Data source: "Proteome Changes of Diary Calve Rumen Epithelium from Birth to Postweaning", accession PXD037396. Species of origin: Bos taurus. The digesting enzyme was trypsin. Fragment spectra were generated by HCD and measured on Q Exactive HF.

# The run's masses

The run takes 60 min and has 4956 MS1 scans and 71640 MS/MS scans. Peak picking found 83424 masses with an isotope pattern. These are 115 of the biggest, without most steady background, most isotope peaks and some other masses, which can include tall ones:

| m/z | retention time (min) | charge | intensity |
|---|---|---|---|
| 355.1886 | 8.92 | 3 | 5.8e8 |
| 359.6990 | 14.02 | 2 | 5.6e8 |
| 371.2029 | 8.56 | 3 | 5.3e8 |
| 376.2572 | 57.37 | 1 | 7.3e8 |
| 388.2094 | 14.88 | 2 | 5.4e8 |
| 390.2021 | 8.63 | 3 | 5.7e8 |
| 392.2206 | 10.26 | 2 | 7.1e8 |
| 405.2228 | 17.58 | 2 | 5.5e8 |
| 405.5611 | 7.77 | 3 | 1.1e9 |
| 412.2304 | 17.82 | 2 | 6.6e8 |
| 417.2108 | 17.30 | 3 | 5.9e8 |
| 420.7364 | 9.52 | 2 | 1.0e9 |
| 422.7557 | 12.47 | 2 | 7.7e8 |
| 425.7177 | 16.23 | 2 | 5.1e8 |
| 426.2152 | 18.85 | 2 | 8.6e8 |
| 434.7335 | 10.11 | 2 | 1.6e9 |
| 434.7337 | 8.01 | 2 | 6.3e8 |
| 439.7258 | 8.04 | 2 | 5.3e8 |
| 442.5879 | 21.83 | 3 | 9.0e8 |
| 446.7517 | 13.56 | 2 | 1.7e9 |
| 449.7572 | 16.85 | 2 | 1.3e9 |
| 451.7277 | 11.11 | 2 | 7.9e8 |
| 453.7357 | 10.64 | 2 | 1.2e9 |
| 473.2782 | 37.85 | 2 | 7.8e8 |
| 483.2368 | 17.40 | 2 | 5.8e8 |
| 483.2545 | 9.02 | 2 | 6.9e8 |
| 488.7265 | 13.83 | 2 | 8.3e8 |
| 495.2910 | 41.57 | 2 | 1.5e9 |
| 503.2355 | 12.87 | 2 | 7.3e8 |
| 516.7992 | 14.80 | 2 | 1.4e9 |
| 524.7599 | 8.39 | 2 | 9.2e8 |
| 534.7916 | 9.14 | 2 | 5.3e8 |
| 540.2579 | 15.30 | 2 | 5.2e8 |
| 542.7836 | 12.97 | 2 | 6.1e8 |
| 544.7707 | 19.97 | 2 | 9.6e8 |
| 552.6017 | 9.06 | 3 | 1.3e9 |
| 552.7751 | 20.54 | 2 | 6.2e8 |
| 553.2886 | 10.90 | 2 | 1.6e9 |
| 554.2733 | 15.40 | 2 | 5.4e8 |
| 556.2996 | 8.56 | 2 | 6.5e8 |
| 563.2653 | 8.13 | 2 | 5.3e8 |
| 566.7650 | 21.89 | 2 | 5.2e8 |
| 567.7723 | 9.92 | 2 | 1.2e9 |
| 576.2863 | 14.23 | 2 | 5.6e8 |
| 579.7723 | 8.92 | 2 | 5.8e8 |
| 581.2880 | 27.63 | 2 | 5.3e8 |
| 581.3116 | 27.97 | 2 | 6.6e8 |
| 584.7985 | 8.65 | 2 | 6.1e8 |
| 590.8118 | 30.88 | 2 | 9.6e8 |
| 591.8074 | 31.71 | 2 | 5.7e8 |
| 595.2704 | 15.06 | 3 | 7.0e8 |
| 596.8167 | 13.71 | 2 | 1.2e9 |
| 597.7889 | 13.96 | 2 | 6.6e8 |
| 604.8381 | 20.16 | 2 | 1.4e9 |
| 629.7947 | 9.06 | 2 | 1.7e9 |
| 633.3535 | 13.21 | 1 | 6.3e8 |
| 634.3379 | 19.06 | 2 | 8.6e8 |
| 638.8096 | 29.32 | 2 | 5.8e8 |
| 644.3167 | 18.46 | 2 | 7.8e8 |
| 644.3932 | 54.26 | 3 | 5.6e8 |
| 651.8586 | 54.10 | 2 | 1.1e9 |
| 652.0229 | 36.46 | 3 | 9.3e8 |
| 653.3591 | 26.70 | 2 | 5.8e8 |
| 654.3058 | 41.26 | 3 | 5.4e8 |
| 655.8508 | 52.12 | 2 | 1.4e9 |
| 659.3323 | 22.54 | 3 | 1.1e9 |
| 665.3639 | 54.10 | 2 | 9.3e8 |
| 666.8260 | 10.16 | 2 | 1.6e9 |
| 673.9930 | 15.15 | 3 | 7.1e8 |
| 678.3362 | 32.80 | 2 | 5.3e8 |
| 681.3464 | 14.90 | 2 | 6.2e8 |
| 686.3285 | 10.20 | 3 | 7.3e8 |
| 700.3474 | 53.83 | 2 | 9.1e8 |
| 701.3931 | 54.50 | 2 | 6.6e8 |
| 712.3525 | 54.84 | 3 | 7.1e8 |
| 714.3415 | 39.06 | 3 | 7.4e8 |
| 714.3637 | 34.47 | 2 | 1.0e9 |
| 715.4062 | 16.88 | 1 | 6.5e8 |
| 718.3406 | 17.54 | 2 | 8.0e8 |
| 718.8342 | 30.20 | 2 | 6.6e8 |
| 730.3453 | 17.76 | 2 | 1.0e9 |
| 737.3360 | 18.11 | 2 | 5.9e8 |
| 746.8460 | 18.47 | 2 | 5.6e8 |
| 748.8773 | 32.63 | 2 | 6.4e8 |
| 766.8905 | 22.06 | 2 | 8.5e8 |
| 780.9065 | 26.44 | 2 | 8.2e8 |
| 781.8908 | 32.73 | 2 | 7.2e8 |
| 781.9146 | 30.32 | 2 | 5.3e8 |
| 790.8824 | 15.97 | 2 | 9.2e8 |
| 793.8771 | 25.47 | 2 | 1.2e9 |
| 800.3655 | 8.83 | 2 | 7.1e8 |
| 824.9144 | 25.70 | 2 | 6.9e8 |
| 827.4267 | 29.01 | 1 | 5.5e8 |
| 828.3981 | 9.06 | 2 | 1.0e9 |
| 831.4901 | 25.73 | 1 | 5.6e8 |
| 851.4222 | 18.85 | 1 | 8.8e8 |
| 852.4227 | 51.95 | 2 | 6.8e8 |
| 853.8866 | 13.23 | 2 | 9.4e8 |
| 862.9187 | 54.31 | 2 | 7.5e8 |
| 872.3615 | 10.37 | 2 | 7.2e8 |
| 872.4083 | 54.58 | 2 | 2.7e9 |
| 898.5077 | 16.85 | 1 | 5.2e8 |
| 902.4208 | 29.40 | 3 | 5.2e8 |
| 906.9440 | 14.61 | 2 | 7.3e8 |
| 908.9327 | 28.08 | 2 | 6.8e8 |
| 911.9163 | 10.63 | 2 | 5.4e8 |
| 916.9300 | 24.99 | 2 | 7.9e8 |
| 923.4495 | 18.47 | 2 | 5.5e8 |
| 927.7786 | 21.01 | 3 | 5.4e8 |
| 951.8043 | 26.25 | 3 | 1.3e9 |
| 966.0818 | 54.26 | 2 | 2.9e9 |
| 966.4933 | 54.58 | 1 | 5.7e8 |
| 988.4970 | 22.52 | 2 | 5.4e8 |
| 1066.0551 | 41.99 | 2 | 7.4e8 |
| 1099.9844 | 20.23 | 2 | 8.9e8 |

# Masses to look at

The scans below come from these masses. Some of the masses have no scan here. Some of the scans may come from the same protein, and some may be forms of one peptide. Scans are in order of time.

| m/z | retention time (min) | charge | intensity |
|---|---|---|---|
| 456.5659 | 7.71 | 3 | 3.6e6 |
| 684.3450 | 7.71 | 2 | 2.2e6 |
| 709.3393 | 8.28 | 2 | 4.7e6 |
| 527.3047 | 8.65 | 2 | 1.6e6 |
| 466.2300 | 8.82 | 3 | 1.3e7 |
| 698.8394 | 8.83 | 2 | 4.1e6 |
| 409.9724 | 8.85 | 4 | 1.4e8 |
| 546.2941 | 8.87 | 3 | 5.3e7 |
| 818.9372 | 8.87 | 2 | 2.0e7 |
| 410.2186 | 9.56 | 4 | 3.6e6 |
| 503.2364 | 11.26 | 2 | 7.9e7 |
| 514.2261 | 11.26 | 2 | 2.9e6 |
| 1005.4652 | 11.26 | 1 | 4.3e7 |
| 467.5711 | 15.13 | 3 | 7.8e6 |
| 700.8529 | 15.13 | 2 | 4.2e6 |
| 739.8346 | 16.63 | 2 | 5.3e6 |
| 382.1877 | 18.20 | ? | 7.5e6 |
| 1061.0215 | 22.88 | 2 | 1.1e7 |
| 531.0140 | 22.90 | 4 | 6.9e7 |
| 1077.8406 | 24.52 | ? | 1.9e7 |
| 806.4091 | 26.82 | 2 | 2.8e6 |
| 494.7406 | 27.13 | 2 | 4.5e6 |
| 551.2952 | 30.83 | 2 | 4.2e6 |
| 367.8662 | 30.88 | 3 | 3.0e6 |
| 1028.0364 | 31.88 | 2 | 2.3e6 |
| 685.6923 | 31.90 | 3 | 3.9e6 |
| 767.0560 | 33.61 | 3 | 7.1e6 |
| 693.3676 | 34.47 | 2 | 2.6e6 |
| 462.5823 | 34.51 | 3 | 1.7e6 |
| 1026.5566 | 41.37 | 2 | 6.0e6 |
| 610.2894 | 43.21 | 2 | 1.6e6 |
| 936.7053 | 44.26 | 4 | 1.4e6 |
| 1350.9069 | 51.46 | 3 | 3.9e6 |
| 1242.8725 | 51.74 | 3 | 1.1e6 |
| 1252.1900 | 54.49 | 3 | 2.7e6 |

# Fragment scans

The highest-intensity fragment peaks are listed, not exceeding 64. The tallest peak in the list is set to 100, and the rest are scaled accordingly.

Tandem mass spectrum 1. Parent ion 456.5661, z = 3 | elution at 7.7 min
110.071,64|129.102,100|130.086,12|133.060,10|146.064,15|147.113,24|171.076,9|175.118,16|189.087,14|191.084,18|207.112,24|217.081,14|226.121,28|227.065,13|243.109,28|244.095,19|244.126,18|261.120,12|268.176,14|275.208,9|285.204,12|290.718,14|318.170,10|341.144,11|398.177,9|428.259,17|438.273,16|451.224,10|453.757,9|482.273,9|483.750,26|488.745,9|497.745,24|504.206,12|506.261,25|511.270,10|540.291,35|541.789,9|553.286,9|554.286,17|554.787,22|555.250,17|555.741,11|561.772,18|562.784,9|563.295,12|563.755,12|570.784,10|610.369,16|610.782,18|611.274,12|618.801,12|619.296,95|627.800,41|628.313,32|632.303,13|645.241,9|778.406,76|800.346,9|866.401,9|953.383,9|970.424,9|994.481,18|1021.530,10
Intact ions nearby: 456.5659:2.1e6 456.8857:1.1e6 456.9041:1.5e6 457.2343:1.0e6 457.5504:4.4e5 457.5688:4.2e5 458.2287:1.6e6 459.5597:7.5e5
ID: IKRPIDC[+57.0215]SHQN
Reliability: 99%
Lower-ranked matches: none close
What each peak is: 133.060 y1 | 261.120 y2 | 398.177 y3 | 243.109 y4++ | 645.241 y5 | 563.755 y9++ | 627.800 y10++ | 554.286 b9++ | 244.095 y2-NH3 | 953.383 y8-NH3 | 555.250 y9-NH3++ | 618.801 y10-H2O++ | 619.296 y10-NH3++ | 482.273 internal RPID | 110.071 H immonium | 554.787 b9++ isotope

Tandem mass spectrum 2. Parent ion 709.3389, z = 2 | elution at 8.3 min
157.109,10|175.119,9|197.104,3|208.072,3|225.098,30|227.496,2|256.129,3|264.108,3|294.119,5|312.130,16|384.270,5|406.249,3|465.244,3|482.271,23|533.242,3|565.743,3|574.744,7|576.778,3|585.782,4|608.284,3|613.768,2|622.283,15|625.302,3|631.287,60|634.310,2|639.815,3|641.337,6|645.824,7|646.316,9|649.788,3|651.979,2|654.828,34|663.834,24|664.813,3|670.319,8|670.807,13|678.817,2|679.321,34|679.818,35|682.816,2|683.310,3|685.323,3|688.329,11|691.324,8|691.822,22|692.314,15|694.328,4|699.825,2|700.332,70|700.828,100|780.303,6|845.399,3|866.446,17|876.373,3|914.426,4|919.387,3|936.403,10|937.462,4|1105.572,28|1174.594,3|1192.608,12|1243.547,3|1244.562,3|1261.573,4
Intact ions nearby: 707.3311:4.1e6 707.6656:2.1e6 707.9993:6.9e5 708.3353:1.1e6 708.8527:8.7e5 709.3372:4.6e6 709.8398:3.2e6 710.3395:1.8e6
ID: unknown

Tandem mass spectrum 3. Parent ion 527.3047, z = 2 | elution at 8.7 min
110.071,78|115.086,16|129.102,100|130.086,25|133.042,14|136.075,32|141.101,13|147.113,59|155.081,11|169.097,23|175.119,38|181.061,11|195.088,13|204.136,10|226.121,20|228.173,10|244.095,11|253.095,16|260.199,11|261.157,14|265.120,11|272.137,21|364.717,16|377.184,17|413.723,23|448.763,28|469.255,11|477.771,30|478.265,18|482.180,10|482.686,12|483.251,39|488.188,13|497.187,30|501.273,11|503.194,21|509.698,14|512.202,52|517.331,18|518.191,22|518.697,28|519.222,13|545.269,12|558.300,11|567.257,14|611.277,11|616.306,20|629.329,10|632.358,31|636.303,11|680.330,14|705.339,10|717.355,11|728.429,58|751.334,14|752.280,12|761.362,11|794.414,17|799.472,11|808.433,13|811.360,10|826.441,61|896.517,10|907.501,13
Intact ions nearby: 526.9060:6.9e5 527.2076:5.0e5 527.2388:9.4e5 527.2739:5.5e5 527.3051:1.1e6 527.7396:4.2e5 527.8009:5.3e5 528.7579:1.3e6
ID: VKGHDGSLLK
Reliability: 99%
Lower-ranked matches: none close
What each peak is: 147.113 y1 | 260.199 y2 | 517.331 y5 | 632.358 y6 | 826.441 y8 | 413.723 y8++ | 477.771 y9++ | 228.173 b2 | 794.414 b8 | 907.501 b9 | 129.102 y1-H2O | 130.086 y1-NH3 | 808.433 y8-H2O | 469.255 y9-NH3++ | 110.071 H immonium

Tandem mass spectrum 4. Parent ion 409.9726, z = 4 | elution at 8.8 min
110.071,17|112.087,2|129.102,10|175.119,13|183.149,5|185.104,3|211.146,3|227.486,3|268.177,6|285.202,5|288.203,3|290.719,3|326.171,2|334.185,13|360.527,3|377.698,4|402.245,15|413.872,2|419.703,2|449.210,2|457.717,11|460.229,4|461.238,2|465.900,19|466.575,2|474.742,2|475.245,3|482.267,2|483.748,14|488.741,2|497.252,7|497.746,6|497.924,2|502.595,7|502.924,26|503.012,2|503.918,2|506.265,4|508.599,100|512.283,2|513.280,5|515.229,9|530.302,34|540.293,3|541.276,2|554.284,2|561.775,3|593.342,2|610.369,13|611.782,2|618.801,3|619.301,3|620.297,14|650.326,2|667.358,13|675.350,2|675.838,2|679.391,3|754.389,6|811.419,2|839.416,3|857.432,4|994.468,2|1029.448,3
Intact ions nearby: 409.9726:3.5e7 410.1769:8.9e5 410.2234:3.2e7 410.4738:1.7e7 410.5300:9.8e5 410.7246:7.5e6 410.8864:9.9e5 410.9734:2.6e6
Relative to scan 1, the neutral mass is about 269.18 Da heavier. The peaks in common include that scan's b9++. Moved by the same mass, divided by the ion's charge: that scan's y1 to 402.245 (y3 here), y2 to 530.302 (y4 here), y3 to 667.358 (y5 here), y4++ to 377.698 (y6++ here).
ID: IKRPIDC[+57.0215]SHQNLR
Reliability: 99%
Lower-ranked matches: none close
What each peak is: 175.119 y1 | 288.203 y2 | 402.245 y3 | 530.302 y4 | 667.358 y5 | 334.185 y5++ | 754.389 y6 | 377.698 y6++ | 457.717 y7++ | 1029.448 y8 | 515.229 y8++ | 620.297 y10++ | 413.872 y10+++ | 465.900 y11+++ | 508.599 y12+++ | 554.284 b9++ | 513.280 y4-NH3 | 650.326 y5-NH3 | 449.210 y7-NH3++ | 611.782 y10-NH3++ | 183.149 internal PI-CO | 211.146 internal PI | 285.202 internal KR | 326.171 internal PID | 110.071 H immonium | 112.087 R-NH3 immonium

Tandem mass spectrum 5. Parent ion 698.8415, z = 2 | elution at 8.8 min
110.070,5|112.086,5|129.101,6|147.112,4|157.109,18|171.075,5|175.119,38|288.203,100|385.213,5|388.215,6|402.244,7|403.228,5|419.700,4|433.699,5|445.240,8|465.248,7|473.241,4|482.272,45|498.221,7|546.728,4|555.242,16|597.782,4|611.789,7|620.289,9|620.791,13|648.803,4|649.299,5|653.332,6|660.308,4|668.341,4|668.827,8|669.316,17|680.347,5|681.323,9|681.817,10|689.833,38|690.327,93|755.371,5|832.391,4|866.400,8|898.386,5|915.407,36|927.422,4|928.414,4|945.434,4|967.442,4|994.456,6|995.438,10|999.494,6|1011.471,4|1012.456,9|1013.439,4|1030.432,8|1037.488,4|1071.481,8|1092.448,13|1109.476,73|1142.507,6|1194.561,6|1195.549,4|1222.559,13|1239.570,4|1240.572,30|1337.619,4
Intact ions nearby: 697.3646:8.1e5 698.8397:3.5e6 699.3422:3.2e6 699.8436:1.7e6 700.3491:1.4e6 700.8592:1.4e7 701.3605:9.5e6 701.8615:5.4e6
ID: RPIDC[+57.0215]SHQN[+0.9840]LR
Reliability: 95%
Lower-ranked matches: none close
What each peak is: 175.119 y1 | 288.203 y2 | 403.228 y3 | 668.341 y5 | 755.371 y6 | 915.407 y7 | 1030.432 y8 | 1240.572 y10 | 620.791 y10++ | 482.272 b4 | 866.400 b7 | 433.699 b7++ | 994.456 b8 | 1109.476 b9 | 555.242 b9++ | 1222.559 b10 | 611.789 b10++ | 157.109 y1-H2O | 898.386 y7-NH3 | 465.248 b4-NH3 | 1092.448 b9-NH3 | 546.728 b9-NH3++ | 1194.561 a10 | 689.833 prec-H2O++ | 690.327 prec-NH3++ | 110.070 H immonium | 112.086 R-NH3 immonium

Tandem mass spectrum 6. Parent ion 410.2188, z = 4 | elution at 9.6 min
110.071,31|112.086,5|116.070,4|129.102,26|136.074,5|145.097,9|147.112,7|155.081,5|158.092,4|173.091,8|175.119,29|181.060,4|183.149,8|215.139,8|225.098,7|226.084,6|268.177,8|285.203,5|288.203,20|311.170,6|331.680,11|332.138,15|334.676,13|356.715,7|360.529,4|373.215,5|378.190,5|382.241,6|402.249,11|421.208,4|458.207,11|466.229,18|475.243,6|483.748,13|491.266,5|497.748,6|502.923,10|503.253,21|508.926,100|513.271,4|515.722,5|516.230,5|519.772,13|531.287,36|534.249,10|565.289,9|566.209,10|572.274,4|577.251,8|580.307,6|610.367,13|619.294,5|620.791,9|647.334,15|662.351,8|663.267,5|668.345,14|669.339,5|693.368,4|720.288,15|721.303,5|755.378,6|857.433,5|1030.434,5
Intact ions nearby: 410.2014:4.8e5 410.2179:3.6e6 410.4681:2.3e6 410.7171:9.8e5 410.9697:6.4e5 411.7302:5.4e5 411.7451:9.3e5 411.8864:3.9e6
Against scan 4, the neutral mass is about 0.98 Da heavier. Shared peaks include scan 4's y1 and y2. Shifted by that mass, divided by the ion's charge: scan 4's y4 to 531.287, y5 to 668.345, y5++ to 334.676, y6 to 755.378, y6++ to 378.190.
ID: IKRPIDC[+57.0215]SHQN[+0.9840]LR
Reliability: 55%
Lower-ranked matches: IKRPIDC[+57.0215]SHQ[+0.9840]NLR (45%)
The peaks do not settle the modification site.
What each peak is (best match): 175.119 y1 | 288.203 y2 | 531.287 y4 | 668.345 y5 | 334.676 y5++ | 755.378 y6 | 378.190 y6++ | 458.207 y7++ | 1030.434 y8 | 515.722 y8++ | 620.791 y10++ | 466.229 y11+++ | 508.926 y12+++ | 158.092 y1-NH3 | 225.098 internal SH | 285.203 internal KR | 110.071 H immonium | 112.086 R-NH3 immonium

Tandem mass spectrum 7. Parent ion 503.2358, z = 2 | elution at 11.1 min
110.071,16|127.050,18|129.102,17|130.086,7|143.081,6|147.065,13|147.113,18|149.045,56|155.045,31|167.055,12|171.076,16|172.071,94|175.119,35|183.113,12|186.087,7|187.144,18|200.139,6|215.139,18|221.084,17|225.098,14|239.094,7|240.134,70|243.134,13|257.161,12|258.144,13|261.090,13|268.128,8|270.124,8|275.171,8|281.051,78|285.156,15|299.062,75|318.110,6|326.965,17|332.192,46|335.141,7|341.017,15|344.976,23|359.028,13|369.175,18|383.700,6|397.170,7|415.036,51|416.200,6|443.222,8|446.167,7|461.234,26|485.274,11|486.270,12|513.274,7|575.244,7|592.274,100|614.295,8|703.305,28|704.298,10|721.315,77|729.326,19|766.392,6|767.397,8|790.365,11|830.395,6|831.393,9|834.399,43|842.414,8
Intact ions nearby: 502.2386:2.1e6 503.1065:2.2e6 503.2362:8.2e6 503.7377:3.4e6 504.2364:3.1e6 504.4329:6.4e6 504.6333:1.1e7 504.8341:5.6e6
ID: GNLEMEGQK
Reliability: 99%
Lower-ranked matches: none close
What each peak is: 147.113 y1 | 275.171 y2 | 332.192 y3 | 461.234 y4 | 592.274 y5 | 721.315 y6 | 834.399 y7 | 172.071 b2 | 285.156 b3 | 129.102 y1-H2O | 130.086 y1-NH3 | 258.144 y2-NH3 | 443.222 y4-H2O | 575.244 y5-NH3 | 703.305 y6-H2O | 704.298 y6-NH3 | 155.045 b2-NH3 | 268.128 b3-NH3 | 397.170 b4-NH3 | 257.161 a3 | 186.087 internal GQ | 215.139 internal LE-CO | 243.134 internal LE | 261.090 internal EM | 318.110 internal MEG | 446.167 internal MEGQ

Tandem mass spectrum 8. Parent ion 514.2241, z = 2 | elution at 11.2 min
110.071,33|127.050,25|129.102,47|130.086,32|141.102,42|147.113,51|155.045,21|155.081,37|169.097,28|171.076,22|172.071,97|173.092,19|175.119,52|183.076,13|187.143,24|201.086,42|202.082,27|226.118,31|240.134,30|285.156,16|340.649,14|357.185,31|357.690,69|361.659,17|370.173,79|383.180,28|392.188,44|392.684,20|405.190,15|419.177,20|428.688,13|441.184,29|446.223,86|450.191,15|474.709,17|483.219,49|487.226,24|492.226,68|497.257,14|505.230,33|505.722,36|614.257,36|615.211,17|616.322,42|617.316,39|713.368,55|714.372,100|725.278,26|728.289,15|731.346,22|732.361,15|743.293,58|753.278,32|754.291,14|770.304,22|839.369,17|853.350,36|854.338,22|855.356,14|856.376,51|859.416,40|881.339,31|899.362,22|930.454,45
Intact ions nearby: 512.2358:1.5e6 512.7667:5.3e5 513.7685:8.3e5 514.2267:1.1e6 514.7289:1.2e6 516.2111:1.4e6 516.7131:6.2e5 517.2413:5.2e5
Relative to scan 7, the neutral mass is about 21.98 Da heavier. Shared peaks include scan 7's b2, b3 and y1. Moved by the same mass: scan 7's y4 to 483.219, y5 to 614.257, y6 to 743.293, y7 to 856.376.
ID: GNLEMEGQK, carrying a sodium ion in place of a proton (+21.982 Da) at an undetermined site
Reliability: 90%
Lower-ranked matches: none close
What each peak is: 147.113 y1 | 483.219 y4 | 614.257 y5 | 743.293 y6 | 856.376 y7 | 428.688 y7++ | 172.071 b2 | 285.156 b3 | 753.278 b7 | 881.339 b8 | 129.102 y1-H2O | 130.086 y1-NH3 | 725.278 y6-H2O | 839.369 y7-NH3 | 155.045 b2-NH3 | 853.350 a8 | 505.230 prec-H2O++ | 505.722 prec-NH3++

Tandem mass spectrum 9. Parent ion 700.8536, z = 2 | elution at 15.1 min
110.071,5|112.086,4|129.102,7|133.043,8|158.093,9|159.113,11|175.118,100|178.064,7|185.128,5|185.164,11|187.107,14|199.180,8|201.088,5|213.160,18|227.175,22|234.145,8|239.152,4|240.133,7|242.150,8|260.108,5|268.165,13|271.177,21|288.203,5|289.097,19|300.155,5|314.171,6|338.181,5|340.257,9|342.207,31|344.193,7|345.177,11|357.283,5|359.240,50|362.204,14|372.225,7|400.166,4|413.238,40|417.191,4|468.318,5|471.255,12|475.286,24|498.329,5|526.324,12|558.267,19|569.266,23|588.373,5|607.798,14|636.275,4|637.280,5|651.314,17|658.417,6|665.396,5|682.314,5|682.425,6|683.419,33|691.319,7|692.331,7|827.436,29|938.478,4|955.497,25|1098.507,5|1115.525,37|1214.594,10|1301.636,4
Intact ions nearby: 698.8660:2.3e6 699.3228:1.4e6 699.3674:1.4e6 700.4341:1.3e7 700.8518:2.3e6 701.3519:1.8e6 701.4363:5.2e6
ID: VSVC[+57.0215]QKPYTYR
Reliability: 99%
Lower-ranked matches: none close
What each peak is: 175.118 y1 | 338.181 y2 | 827.436 y6 | 955.497 y7 | 1115.525 y8 | 558.267 y8++ | 1214.594 y9 | 607.798 y9++ | 1301.636 y10 | 651.314 y10++ | 187.107 b2 | 158.093 y1-NH3 | 682.314 y5-NH3 | 938.478 y7-NH3 | 1098.507 y8-NH3 | 268.165 b3-H2O | 159.113 a2 | 692.331 prec-NH3++ | 417.191 internal C[+57.0215]QK | 112.086 R-NH3 immonium | 133.043 C(cam) immonium

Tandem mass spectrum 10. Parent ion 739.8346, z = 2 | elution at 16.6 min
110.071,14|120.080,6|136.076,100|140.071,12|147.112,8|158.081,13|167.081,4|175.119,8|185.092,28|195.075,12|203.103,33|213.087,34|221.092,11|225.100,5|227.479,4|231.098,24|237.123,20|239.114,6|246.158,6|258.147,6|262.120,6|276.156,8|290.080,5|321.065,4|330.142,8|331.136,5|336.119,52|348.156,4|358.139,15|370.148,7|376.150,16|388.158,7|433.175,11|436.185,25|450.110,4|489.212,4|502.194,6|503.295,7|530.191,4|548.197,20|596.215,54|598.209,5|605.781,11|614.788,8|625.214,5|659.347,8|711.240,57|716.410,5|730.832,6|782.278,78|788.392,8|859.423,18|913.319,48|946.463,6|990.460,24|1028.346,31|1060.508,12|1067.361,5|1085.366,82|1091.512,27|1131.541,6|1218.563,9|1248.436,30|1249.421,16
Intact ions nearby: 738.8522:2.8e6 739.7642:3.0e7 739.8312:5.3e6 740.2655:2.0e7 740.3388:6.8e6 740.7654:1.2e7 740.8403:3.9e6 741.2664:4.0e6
ID: YSHTMAEAVNEAR
Reliability: 98%
Lower-ranked matches: none close
What each peak is: 175.119 y1 | 246.158 y2 | 659.347 y6 | 788.392 y7 | 859.423 y8 | 990.460 y9 | 1091.512 y10 | 614.788 y11++ | 388.158 b3 | 489.212 b4 | 605.781 y11-H2O++ | 370.148 b3-H2O | 730.832 prec-H2O++ | 433.175 internal TMAE | 110.071 H immonium | 136.076 Y immonium

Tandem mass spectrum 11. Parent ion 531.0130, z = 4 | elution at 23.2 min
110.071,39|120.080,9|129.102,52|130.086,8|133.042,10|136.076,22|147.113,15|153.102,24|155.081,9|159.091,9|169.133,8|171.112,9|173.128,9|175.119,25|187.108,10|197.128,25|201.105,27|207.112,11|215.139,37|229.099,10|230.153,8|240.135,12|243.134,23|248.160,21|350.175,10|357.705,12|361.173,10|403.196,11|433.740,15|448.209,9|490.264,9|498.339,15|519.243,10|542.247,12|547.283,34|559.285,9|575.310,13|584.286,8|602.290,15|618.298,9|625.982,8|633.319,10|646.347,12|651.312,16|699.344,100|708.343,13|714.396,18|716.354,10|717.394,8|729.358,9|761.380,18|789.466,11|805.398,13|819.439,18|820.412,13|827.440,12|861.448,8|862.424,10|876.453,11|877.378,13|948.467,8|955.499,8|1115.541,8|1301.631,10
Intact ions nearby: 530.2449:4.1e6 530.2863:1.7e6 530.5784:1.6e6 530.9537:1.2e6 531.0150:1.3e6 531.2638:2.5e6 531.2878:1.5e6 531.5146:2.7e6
Compared with scan 9, this peptide measures about 720.33 Da heavier. Recurring here: that scan's y1, y6, y7, y10 and y10++.
ID: PMQGVAHVSVC[+57.0215]QKPYTYR
Reliability: 99%
Lower-ranked matches: none close
What each peak is: 175.119 y1 | 602.290 y4 | 699.344 y5 | 350.175 y5++ | 827.440 y6 | 955.499 y7 | 1301.631 y10 | 651.312 y10++ | 229.099 b2 | 584.286 b6 | 361.173 b7++ | 820.412 b8 | 201.105 a2 | 490.264 internal KPYT | 110.071 H immonium | 133.042 C(cam) immonium | 136.076 Y immonium

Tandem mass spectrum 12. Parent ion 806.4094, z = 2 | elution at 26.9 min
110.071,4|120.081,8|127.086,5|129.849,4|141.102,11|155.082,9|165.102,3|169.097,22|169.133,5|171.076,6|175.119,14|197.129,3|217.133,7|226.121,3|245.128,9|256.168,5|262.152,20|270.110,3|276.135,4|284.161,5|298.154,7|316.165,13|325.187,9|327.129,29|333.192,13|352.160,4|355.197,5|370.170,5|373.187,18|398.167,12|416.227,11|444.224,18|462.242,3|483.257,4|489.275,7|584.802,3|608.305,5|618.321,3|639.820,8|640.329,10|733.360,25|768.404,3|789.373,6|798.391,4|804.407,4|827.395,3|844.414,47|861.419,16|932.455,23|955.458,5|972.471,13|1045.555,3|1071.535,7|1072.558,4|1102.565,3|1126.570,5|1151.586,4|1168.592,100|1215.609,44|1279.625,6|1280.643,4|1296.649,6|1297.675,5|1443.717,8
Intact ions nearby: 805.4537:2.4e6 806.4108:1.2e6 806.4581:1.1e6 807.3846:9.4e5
ID: APFQPVQPEESQVR
Reliability: 99%
Lower-ranked matches: none close
What each peak is: 175.119 y1 | 489.275 y4 | 618.321 y5 | 844.414 y7 | 972.471 y8 | 1071.535 y9 | 1168.592 y10 | 584.802 y10++ | 1296.649 y11 | 1443.717 y12 | 169.097 b2 | 316.165 b3 | 444.224 b4 | 768.404 b7 | 827.395 y7-NH3 | 1279.625 y11-NH3 | 639.820 y11-H2O++ | 298.154 b3-H2O | 141.102 a2 | 416.227 a4 | 169.133 internal PV-CO | 197.129 internal PV | 217.133 internal PF-CO | 245.128 internal PF | 276.135 internal FQ | 325.187 internal QPV | 373.187 internal PFQ | 120.081 F immonium

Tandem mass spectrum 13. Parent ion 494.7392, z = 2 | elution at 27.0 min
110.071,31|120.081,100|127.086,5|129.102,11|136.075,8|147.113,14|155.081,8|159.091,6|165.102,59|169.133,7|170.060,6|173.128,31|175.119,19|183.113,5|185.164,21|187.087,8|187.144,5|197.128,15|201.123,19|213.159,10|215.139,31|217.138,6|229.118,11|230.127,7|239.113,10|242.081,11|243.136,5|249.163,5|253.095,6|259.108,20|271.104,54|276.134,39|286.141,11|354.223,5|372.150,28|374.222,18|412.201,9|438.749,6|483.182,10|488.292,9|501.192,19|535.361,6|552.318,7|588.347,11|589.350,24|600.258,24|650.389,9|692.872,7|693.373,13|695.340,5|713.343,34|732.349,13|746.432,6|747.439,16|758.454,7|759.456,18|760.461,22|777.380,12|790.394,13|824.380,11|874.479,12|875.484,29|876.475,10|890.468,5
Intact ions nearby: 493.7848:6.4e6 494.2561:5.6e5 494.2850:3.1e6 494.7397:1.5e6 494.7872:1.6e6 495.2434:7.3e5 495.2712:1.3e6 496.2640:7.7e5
ID: FQLVETHD
Reliability: 99%
Lower-ranked matches: none close
What each peak is: 271.104 y2 | 372.150 y3 | 501.192 y4 | 600.258 y5 | 713.343 y6 | 276.134 b2 | 488.292 b4 | 253.095 y2-H2O | 483.182 y4-H2O | 695.340 y6-H2O | 824.380 y7-NH3 | 412.201 y7-H2O++ | 259.108 b2-NH3 | 110.071 H immonium | 120.081 F immonium

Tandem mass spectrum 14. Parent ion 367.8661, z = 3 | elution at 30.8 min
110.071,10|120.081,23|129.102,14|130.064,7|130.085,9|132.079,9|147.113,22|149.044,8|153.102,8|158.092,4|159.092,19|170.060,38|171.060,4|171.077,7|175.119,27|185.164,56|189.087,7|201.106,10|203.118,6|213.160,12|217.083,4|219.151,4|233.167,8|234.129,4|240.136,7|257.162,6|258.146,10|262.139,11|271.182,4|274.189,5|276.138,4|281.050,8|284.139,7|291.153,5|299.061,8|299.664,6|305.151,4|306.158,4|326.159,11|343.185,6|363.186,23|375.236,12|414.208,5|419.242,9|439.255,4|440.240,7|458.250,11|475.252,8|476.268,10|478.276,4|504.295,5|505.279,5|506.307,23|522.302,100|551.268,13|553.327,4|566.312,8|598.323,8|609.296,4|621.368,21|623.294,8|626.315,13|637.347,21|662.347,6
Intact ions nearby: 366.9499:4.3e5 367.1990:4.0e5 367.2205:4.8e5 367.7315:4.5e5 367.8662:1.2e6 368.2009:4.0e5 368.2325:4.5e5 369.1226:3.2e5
ID: WRPWISEK
Reliability: 99%
Lower-ranked matches: none close
What each peak is: 147.113 y1 | 363.186 y3 | 476.268 y4 | 662.347 y5 | 458.250 y7++ | 343.185 b2 | 440.240 b3 | 626.315 b4 | 129.102 y1-H2O | 130.085 y1-NH3 | 258.146 y2-H2O | 326.159 b2-NH3 | 609.296 b4-NH3 | 305.151 b4-NH3++ | 598.323 a4 | 159.092 W immonium

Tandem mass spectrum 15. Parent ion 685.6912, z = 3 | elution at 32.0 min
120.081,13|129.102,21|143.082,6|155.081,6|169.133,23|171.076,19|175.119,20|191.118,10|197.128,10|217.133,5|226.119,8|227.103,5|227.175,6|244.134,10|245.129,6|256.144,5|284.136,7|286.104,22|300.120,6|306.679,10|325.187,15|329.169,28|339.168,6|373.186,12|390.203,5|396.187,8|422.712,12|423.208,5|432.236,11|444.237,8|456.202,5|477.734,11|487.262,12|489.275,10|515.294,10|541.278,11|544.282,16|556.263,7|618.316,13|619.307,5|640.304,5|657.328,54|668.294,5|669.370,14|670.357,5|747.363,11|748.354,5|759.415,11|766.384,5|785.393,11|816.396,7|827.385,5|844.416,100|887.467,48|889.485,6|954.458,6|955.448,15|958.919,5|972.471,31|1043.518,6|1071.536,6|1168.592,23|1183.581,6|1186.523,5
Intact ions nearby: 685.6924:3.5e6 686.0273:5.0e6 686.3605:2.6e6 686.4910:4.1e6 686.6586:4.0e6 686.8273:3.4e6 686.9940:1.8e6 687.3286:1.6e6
Compared with scan 12, the neutral mass is about 443.25 Da heavier. Shared peaks include scan 12's y1, y4, y5, y7, y8, y9 and y10. Moved by the same mass: scan 12's b3 to 759.415 (b7 here), b4 to 887.467 (b8 here).
ID: AFKPAPFQPVQPEESQVR
Reliability: 99%
Lower-ranked matches: none close
What each peak is: 175.119 y1 | 489.275 y4 | 618.316 y5 | 747.363 y6 | 844.416 y7 | 422.712 y7++ | 972.471 y8 | 1071.536 y9 | 1168.592 y10 | 515.294 b5 | 306.679 b6++ | 759.415 b7 | 887.467 b8 | 444.237 b8++ | 827.385 y7-NH3 | 954.458 y8-H2O | 955.448 y8-NH3 | 477.734 y8-H2O++ | 191.118 a2 | 169.133 internal PV-CO | 197.128 internal PV | 217.133 internal PF-CO | 226.119 internal QP | 227.103 internal PE | 245.129 internal PF | 325.187 internal QPV | 373.186 internal PFQ | 541.278 internal PAPFQ | 120.081 F immonium

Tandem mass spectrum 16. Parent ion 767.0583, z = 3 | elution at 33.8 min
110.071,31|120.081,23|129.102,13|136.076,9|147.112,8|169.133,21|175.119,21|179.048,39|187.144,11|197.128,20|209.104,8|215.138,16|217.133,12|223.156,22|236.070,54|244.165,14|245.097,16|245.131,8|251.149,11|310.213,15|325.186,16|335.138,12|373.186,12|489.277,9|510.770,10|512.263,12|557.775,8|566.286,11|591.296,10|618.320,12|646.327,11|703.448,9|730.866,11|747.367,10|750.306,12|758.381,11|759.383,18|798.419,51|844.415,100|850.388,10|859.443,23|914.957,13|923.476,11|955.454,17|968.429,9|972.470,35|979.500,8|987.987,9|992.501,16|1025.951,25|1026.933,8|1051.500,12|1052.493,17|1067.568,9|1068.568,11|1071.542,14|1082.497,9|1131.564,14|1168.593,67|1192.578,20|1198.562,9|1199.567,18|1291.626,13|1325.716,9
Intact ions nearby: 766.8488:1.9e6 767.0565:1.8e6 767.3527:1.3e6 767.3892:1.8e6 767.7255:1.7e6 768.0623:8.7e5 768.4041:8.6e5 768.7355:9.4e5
Relative to scan 15, the neutral mass is about 244.10 Da heavier. Recurring here: that scan's y1, y4, y5, y6, y7, y8, y9 and y10. Shifted by that mass, divided by the ion's charge: that scan's b5 to 759.383 (b7 here), b8 to 1131.564 (b10 here), b8++ to 566.286 (b10++ here).
ID: PM[+15.9949]AFKPAPFQPVQPEESQVR
Reliability: 65%
Lower-ranked matches: P[+15.9949]MAFKPAPFQPVQPEESQVR (35%)
The peaks do not settle the modification site.
What each peak is (best match): 175.119 y1 | 489.277 y4 | 618.320 y5 | 747.367 y6 | 844.415 y7 | 972.470 y8 | 1071.542 y9 | 1168.593 y10 | 245.097 b2 | 591.296 b5 | 759.383 b7 | 1131.564 b10 | 566.286 b10++ | 955.454 y8-NH3 | 1067.568 b10-CH4SO | 557.775 b10-NH3++ | 325.186 internal QPV | 373.186 internal PFQ | 120.081 F immonium | 1068.568 b10-CH4SO isotope

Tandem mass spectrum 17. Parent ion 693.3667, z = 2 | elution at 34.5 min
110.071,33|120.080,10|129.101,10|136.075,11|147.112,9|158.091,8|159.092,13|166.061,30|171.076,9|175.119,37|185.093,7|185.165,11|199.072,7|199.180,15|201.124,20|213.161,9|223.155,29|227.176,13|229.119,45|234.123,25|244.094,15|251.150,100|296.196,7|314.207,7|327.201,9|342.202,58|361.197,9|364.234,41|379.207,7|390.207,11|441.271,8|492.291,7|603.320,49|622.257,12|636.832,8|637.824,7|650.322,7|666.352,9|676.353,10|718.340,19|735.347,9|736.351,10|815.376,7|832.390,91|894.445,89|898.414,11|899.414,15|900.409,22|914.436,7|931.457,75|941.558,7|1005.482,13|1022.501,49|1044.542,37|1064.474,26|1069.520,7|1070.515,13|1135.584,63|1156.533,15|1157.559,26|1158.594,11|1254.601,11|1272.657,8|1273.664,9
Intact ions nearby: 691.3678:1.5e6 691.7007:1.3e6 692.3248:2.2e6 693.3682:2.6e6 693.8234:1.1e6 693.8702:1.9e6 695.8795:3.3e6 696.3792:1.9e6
ID: LHLQPFYNPTR
Reliability: 99%
Lower-ranked matches: none close
What each peak is: 175.119 y1 | 650.322 y5 | 894.445 y7 | 1022.501 y8 | 1135.584 y9 | 1272.657 y10 | 636.832 y10++ | 251.150 b2 | 364.234 b3 | 492.291 b4 | 158.091 y1-NH3 | 1005.482 y8-NH3 | 223.155 a2 | 379.207 internal HLQ | 110.071 H immonium | 120.080 F immonium | 136.075 Y immonium | 1273.664 y10 isotope

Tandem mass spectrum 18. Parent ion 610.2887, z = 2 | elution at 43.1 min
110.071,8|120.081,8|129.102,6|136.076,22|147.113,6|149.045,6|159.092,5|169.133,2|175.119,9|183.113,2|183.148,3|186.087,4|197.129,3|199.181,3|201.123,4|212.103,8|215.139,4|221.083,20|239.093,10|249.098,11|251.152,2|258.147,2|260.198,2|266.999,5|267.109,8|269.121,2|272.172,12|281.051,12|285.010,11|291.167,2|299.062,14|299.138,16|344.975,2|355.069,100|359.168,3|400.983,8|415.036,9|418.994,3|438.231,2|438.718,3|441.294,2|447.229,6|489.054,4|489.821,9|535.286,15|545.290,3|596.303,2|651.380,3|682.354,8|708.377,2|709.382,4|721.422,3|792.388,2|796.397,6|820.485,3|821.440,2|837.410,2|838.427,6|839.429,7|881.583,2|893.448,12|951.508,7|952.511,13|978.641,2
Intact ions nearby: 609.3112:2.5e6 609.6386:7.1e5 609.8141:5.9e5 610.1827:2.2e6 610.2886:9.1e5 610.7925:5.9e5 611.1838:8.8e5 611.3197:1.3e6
ID: YYPNFPFSGK
Reliability: 99%
Lower-ranked matches: none close
What each peak is: 147.113 y1 | 291.167 y3 | 438.231 y4 | 535.286 y5 | 682.354 y6 | 796.397 y7 | 893.448 y8 | 447.229 y8++ | 129.102 y1-H2O | 438.718 y8-NH3++ | 299.138 a2 | 359.168 internal PNF | 120.081 F immonium | 136.076 Y immonium

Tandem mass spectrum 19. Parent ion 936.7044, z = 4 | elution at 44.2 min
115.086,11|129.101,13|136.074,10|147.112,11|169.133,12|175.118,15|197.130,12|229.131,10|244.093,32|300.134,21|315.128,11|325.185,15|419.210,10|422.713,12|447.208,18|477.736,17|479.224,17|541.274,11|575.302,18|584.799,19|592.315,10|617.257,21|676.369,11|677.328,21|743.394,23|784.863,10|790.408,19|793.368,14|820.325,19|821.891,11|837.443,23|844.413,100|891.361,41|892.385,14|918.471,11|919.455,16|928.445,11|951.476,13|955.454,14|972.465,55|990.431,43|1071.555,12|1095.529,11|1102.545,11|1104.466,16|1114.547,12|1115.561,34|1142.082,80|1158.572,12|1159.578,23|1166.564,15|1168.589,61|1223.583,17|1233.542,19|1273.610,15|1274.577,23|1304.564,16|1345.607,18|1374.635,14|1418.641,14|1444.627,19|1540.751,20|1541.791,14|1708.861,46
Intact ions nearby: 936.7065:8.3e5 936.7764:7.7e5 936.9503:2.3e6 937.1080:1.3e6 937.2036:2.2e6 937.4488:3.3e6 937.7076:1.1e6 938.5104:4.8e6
ID: YSHTMAEAVNEARPMAFKPAPFQPVQPEESQVR isolated at M+1
Reliability: 85%
Lower-ranked matches: something unlisted (15%)
What each peak is: 175.118 y1 | 844.413 y7 | 422.713 y7++ | 972.465 y8 | 1071.555 y9 | 1168.589 y10 | 584.799 y10++ | 1540.751 y13 | 1708.861 y15 | 1142.082 y20++ | 837.443 y22+++ | 918.471 y24+++ | 951.476 y25+++ | 820.325 b7 | 891.361 b8 | 990.431 b9 | 1104.466 b10 | 1233.542 b11 | 617.257 b11++ | 1304.564 b12 | 1114.547 b30+++ | 955.454 y8-NH3 | 477.736 y8-H2O++ | 169.133 internal PV-CO | 197.130 internal PV | 244.093 internal NE | 300.134 internal PMA | 315.128 internal NEA | 325.185 internal QPV | 447.208 internal PMAF | 541.274 internal PAPFQ | 575.302 internal PMAFK | 136.074 Y immonium

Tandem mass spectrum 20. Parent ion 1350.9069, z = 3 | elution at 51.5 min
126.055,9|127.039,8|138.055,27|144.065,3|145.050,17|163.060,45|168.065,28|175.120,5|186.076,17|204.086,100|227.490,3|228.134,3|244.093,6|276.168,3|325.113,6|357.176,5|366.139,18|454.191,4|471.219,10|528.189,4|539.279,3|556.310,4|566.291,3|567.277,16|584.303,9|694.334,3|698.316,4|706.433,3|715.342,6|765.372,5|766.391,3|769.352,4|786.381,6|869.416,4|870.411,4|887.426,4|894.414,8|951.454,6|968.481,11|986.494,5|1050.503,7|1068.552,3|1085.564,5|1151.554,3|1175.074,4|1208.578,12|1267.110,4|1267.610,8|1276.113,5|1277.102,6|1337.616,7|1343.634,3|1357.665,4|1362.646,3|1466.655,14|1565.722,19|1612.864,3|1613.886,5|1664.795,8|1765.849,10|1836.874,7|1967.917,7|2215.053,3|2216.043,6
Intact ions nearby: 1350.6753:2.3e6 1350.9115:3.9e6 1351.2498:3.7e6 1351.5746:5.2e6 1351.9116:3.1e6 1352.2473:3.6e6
ID: no peptide assigned

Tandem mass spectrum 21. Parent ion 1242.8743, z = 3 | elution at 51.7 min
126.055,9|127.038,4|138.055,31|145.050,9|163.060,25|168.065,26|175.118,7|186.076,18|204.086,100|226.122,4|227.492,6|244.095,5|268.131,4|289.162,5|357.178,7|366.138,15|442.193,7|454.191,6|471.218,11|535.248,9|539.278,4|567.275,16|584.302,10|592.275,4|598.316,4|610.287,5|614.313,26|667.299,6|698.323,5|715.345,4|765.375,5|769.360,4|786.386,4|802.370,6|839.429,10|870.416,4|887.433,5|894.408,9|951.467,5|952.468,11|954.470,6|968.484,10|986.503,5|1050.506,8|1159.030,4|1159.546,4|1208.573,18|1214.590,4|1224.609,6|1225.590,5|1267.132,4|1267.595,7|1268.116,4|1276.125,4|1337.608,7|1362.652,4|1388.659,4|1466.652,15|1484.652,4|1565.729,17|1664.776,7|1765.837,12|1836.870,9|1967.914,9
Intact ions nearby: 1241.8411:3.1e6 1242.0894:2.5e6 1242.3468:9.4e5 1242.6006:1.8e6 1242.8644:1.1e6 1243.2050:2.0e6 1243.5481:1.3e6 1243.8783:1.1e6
ID: unassigned

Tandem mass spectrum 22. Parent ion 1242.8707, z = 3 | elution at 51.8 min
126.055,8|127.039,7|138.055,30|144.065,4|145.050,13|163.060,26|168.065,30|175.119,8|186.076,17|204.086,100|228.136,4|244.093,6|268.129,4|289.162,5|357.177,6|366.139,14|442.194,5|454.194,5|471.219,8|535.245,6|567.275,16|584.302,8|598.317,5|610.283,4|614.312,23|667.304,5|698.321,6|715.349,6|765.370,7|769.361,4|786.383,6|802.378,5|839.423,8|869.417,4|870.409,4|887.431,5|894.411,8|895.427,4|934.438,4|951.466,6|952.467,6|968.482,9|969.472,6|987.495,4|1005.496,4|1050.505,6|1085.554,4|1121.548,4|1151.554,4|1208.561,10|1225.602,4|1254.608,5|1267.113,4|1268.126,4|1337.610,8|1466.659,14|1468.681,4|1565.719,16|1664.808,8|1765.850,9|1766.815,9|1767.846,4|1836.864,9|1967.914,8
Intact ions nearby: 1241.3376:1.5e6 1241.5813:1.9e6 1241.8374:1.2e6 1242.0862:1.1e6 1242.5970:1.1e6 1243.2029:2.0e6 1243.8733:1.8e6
ID: no peptide assigned

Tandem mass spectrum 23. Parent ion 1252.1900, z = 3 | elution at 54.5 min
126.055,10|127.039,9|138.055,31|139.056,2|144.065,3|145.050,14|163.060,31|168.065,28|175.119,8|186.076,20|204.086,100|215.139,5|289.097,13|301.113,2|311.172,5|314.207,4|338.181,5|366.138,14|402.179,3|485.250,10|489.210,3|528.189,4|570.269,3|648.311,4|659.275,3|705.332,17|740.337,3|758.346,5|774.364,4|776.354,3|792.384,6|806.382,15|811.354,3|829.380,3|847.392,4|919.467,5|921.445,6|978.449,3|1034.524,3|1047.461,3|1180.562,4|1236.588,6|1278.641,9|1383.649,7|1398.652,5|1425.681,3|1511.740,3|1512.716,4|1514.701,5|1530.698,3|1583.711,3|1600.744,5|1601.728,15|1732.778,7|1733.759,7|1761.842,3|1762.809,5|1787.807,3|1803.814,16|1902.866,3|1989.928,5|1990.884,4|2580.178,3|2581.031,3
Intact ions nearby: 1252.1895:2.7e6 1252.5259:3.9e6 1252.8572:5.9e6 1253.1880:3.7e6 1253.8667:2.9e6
ID: not identified

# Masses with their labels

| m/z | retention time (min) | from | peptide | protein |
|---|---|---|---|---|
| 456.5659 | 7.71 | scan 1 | IKRPIDC[+57.0215]SHQN | A2ML1 |
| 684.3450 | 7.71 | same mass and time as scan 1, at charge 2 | IKRPIDC[+57.0215]SHQN | A2ML1 |
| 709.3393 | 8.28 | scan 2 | unassigned | - |
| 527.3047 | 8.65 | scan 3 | VKGHDGSLLK | A2ML1 |
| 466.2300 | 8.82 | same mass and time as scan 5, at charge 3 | RPIDC[+57.0215]SHQN[+0.9840]LR | A2ML1 |
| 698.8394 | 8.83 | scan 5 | RPIDC[+57.0215]SHQN[+0.9840]LR | A2ML1 |
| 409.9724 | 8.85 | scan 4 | IKRPIDC[+57.0215]SHQNLR | A2ML1 |
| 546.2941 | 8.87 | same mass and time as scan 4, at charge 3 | IKRPIDC[+57.0215]SHQNLR | A2ML1 |
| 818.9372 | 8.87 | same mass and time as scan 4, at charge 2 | IKRPIDC[+57.0215]SHQNLR | A2ML1 |
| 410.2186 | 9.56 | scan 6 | IKRPIDC[+57.0215]SHQN[+0.9840]LR (site uncertain) | A2ML1 |
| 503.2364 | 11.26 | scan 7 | GNLEMEGQK | A2ML1 |
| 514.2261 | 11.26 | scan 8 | GNLEMEGQK + a sodium ion in place of a proton (+21.982 Da) (site open) | A2ML1 |
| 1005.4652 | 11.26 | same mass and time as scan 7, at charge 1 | GNLEMEGQK | A2ML1 |
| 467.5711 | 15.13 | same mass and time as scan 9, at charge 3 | VSVC[+57.0215]QKPYTYR | A2ML1 |
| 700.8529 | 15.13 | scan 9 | VSVC[+57.0215]QKPYTYR | A2ML1 |
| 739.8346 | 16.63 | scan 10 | YSHTMAEAVNEAR | A2ML1 |
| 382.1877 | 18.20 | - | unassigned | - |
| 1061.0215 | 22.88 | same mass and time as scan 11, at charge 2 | PMQGVAHVSVC[+57.0215]QKPYTYR | A2ML1 |
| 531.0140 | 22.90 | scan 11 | PMQGVAHVSVC[+57.0215]QKPYTYR | A2ML1 |
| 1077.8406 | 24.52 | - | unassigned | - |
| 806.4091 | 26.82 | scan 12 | APFQPVQPEESQVR | A2ML1 |
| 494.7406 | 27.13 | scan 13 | FQLVETHD | A2ML1 |
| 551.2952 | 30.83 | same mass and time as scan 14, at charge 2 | WRPWISEK | A2ML1 |
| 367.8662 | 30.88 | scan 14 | WRPWISEK | A2ML1 |
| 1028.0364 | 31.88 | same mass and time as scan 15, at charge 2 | AFKPAPFQPVQPEESQVR | A2ML1 |
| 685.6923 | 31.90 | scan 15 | AFKPAPFQPVQPEESQVR | A2ML1 |
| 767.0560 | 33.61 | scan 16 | PM[+15.9949]AFKPAPFQPVQPEESQVR (site uncertain) | A2ML1 |
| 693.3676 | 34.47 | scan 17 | LHLQPFYNPTR | A2ML1 |
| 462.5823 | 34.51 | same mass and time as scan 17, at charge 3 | LHLQPFYNPTR | A2ML1 |
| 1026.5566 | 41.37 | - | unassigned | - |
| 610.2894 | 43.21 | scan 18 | YYPNFPFSGK | A2ML1 |
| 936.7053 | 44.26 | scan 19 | YSHTMAEAVNEARPMAFKPAPFQPVQPEESQVR isolated at M+1 | A2ML1 |
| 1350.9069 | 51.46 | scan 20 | unassigned | - |
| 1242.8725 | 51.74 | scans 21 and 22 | unassigned | - |
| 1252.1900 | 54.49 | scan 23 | unassigned | - |

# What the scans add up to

- Scans 1, 3, 4, 5, 6, 7, 8, 9, 10, 11, 12, 13, 14, 15, 16, 17, 18 and 19: 16 peptides of Alpha-2-macroglobulin like 1 (A2ML1, F1MB32). These scans cover residues 251-268, 353-362, 365-374, 421-428, 441-451, 498-506, 662-669 and 689-734 of its 1458 residues.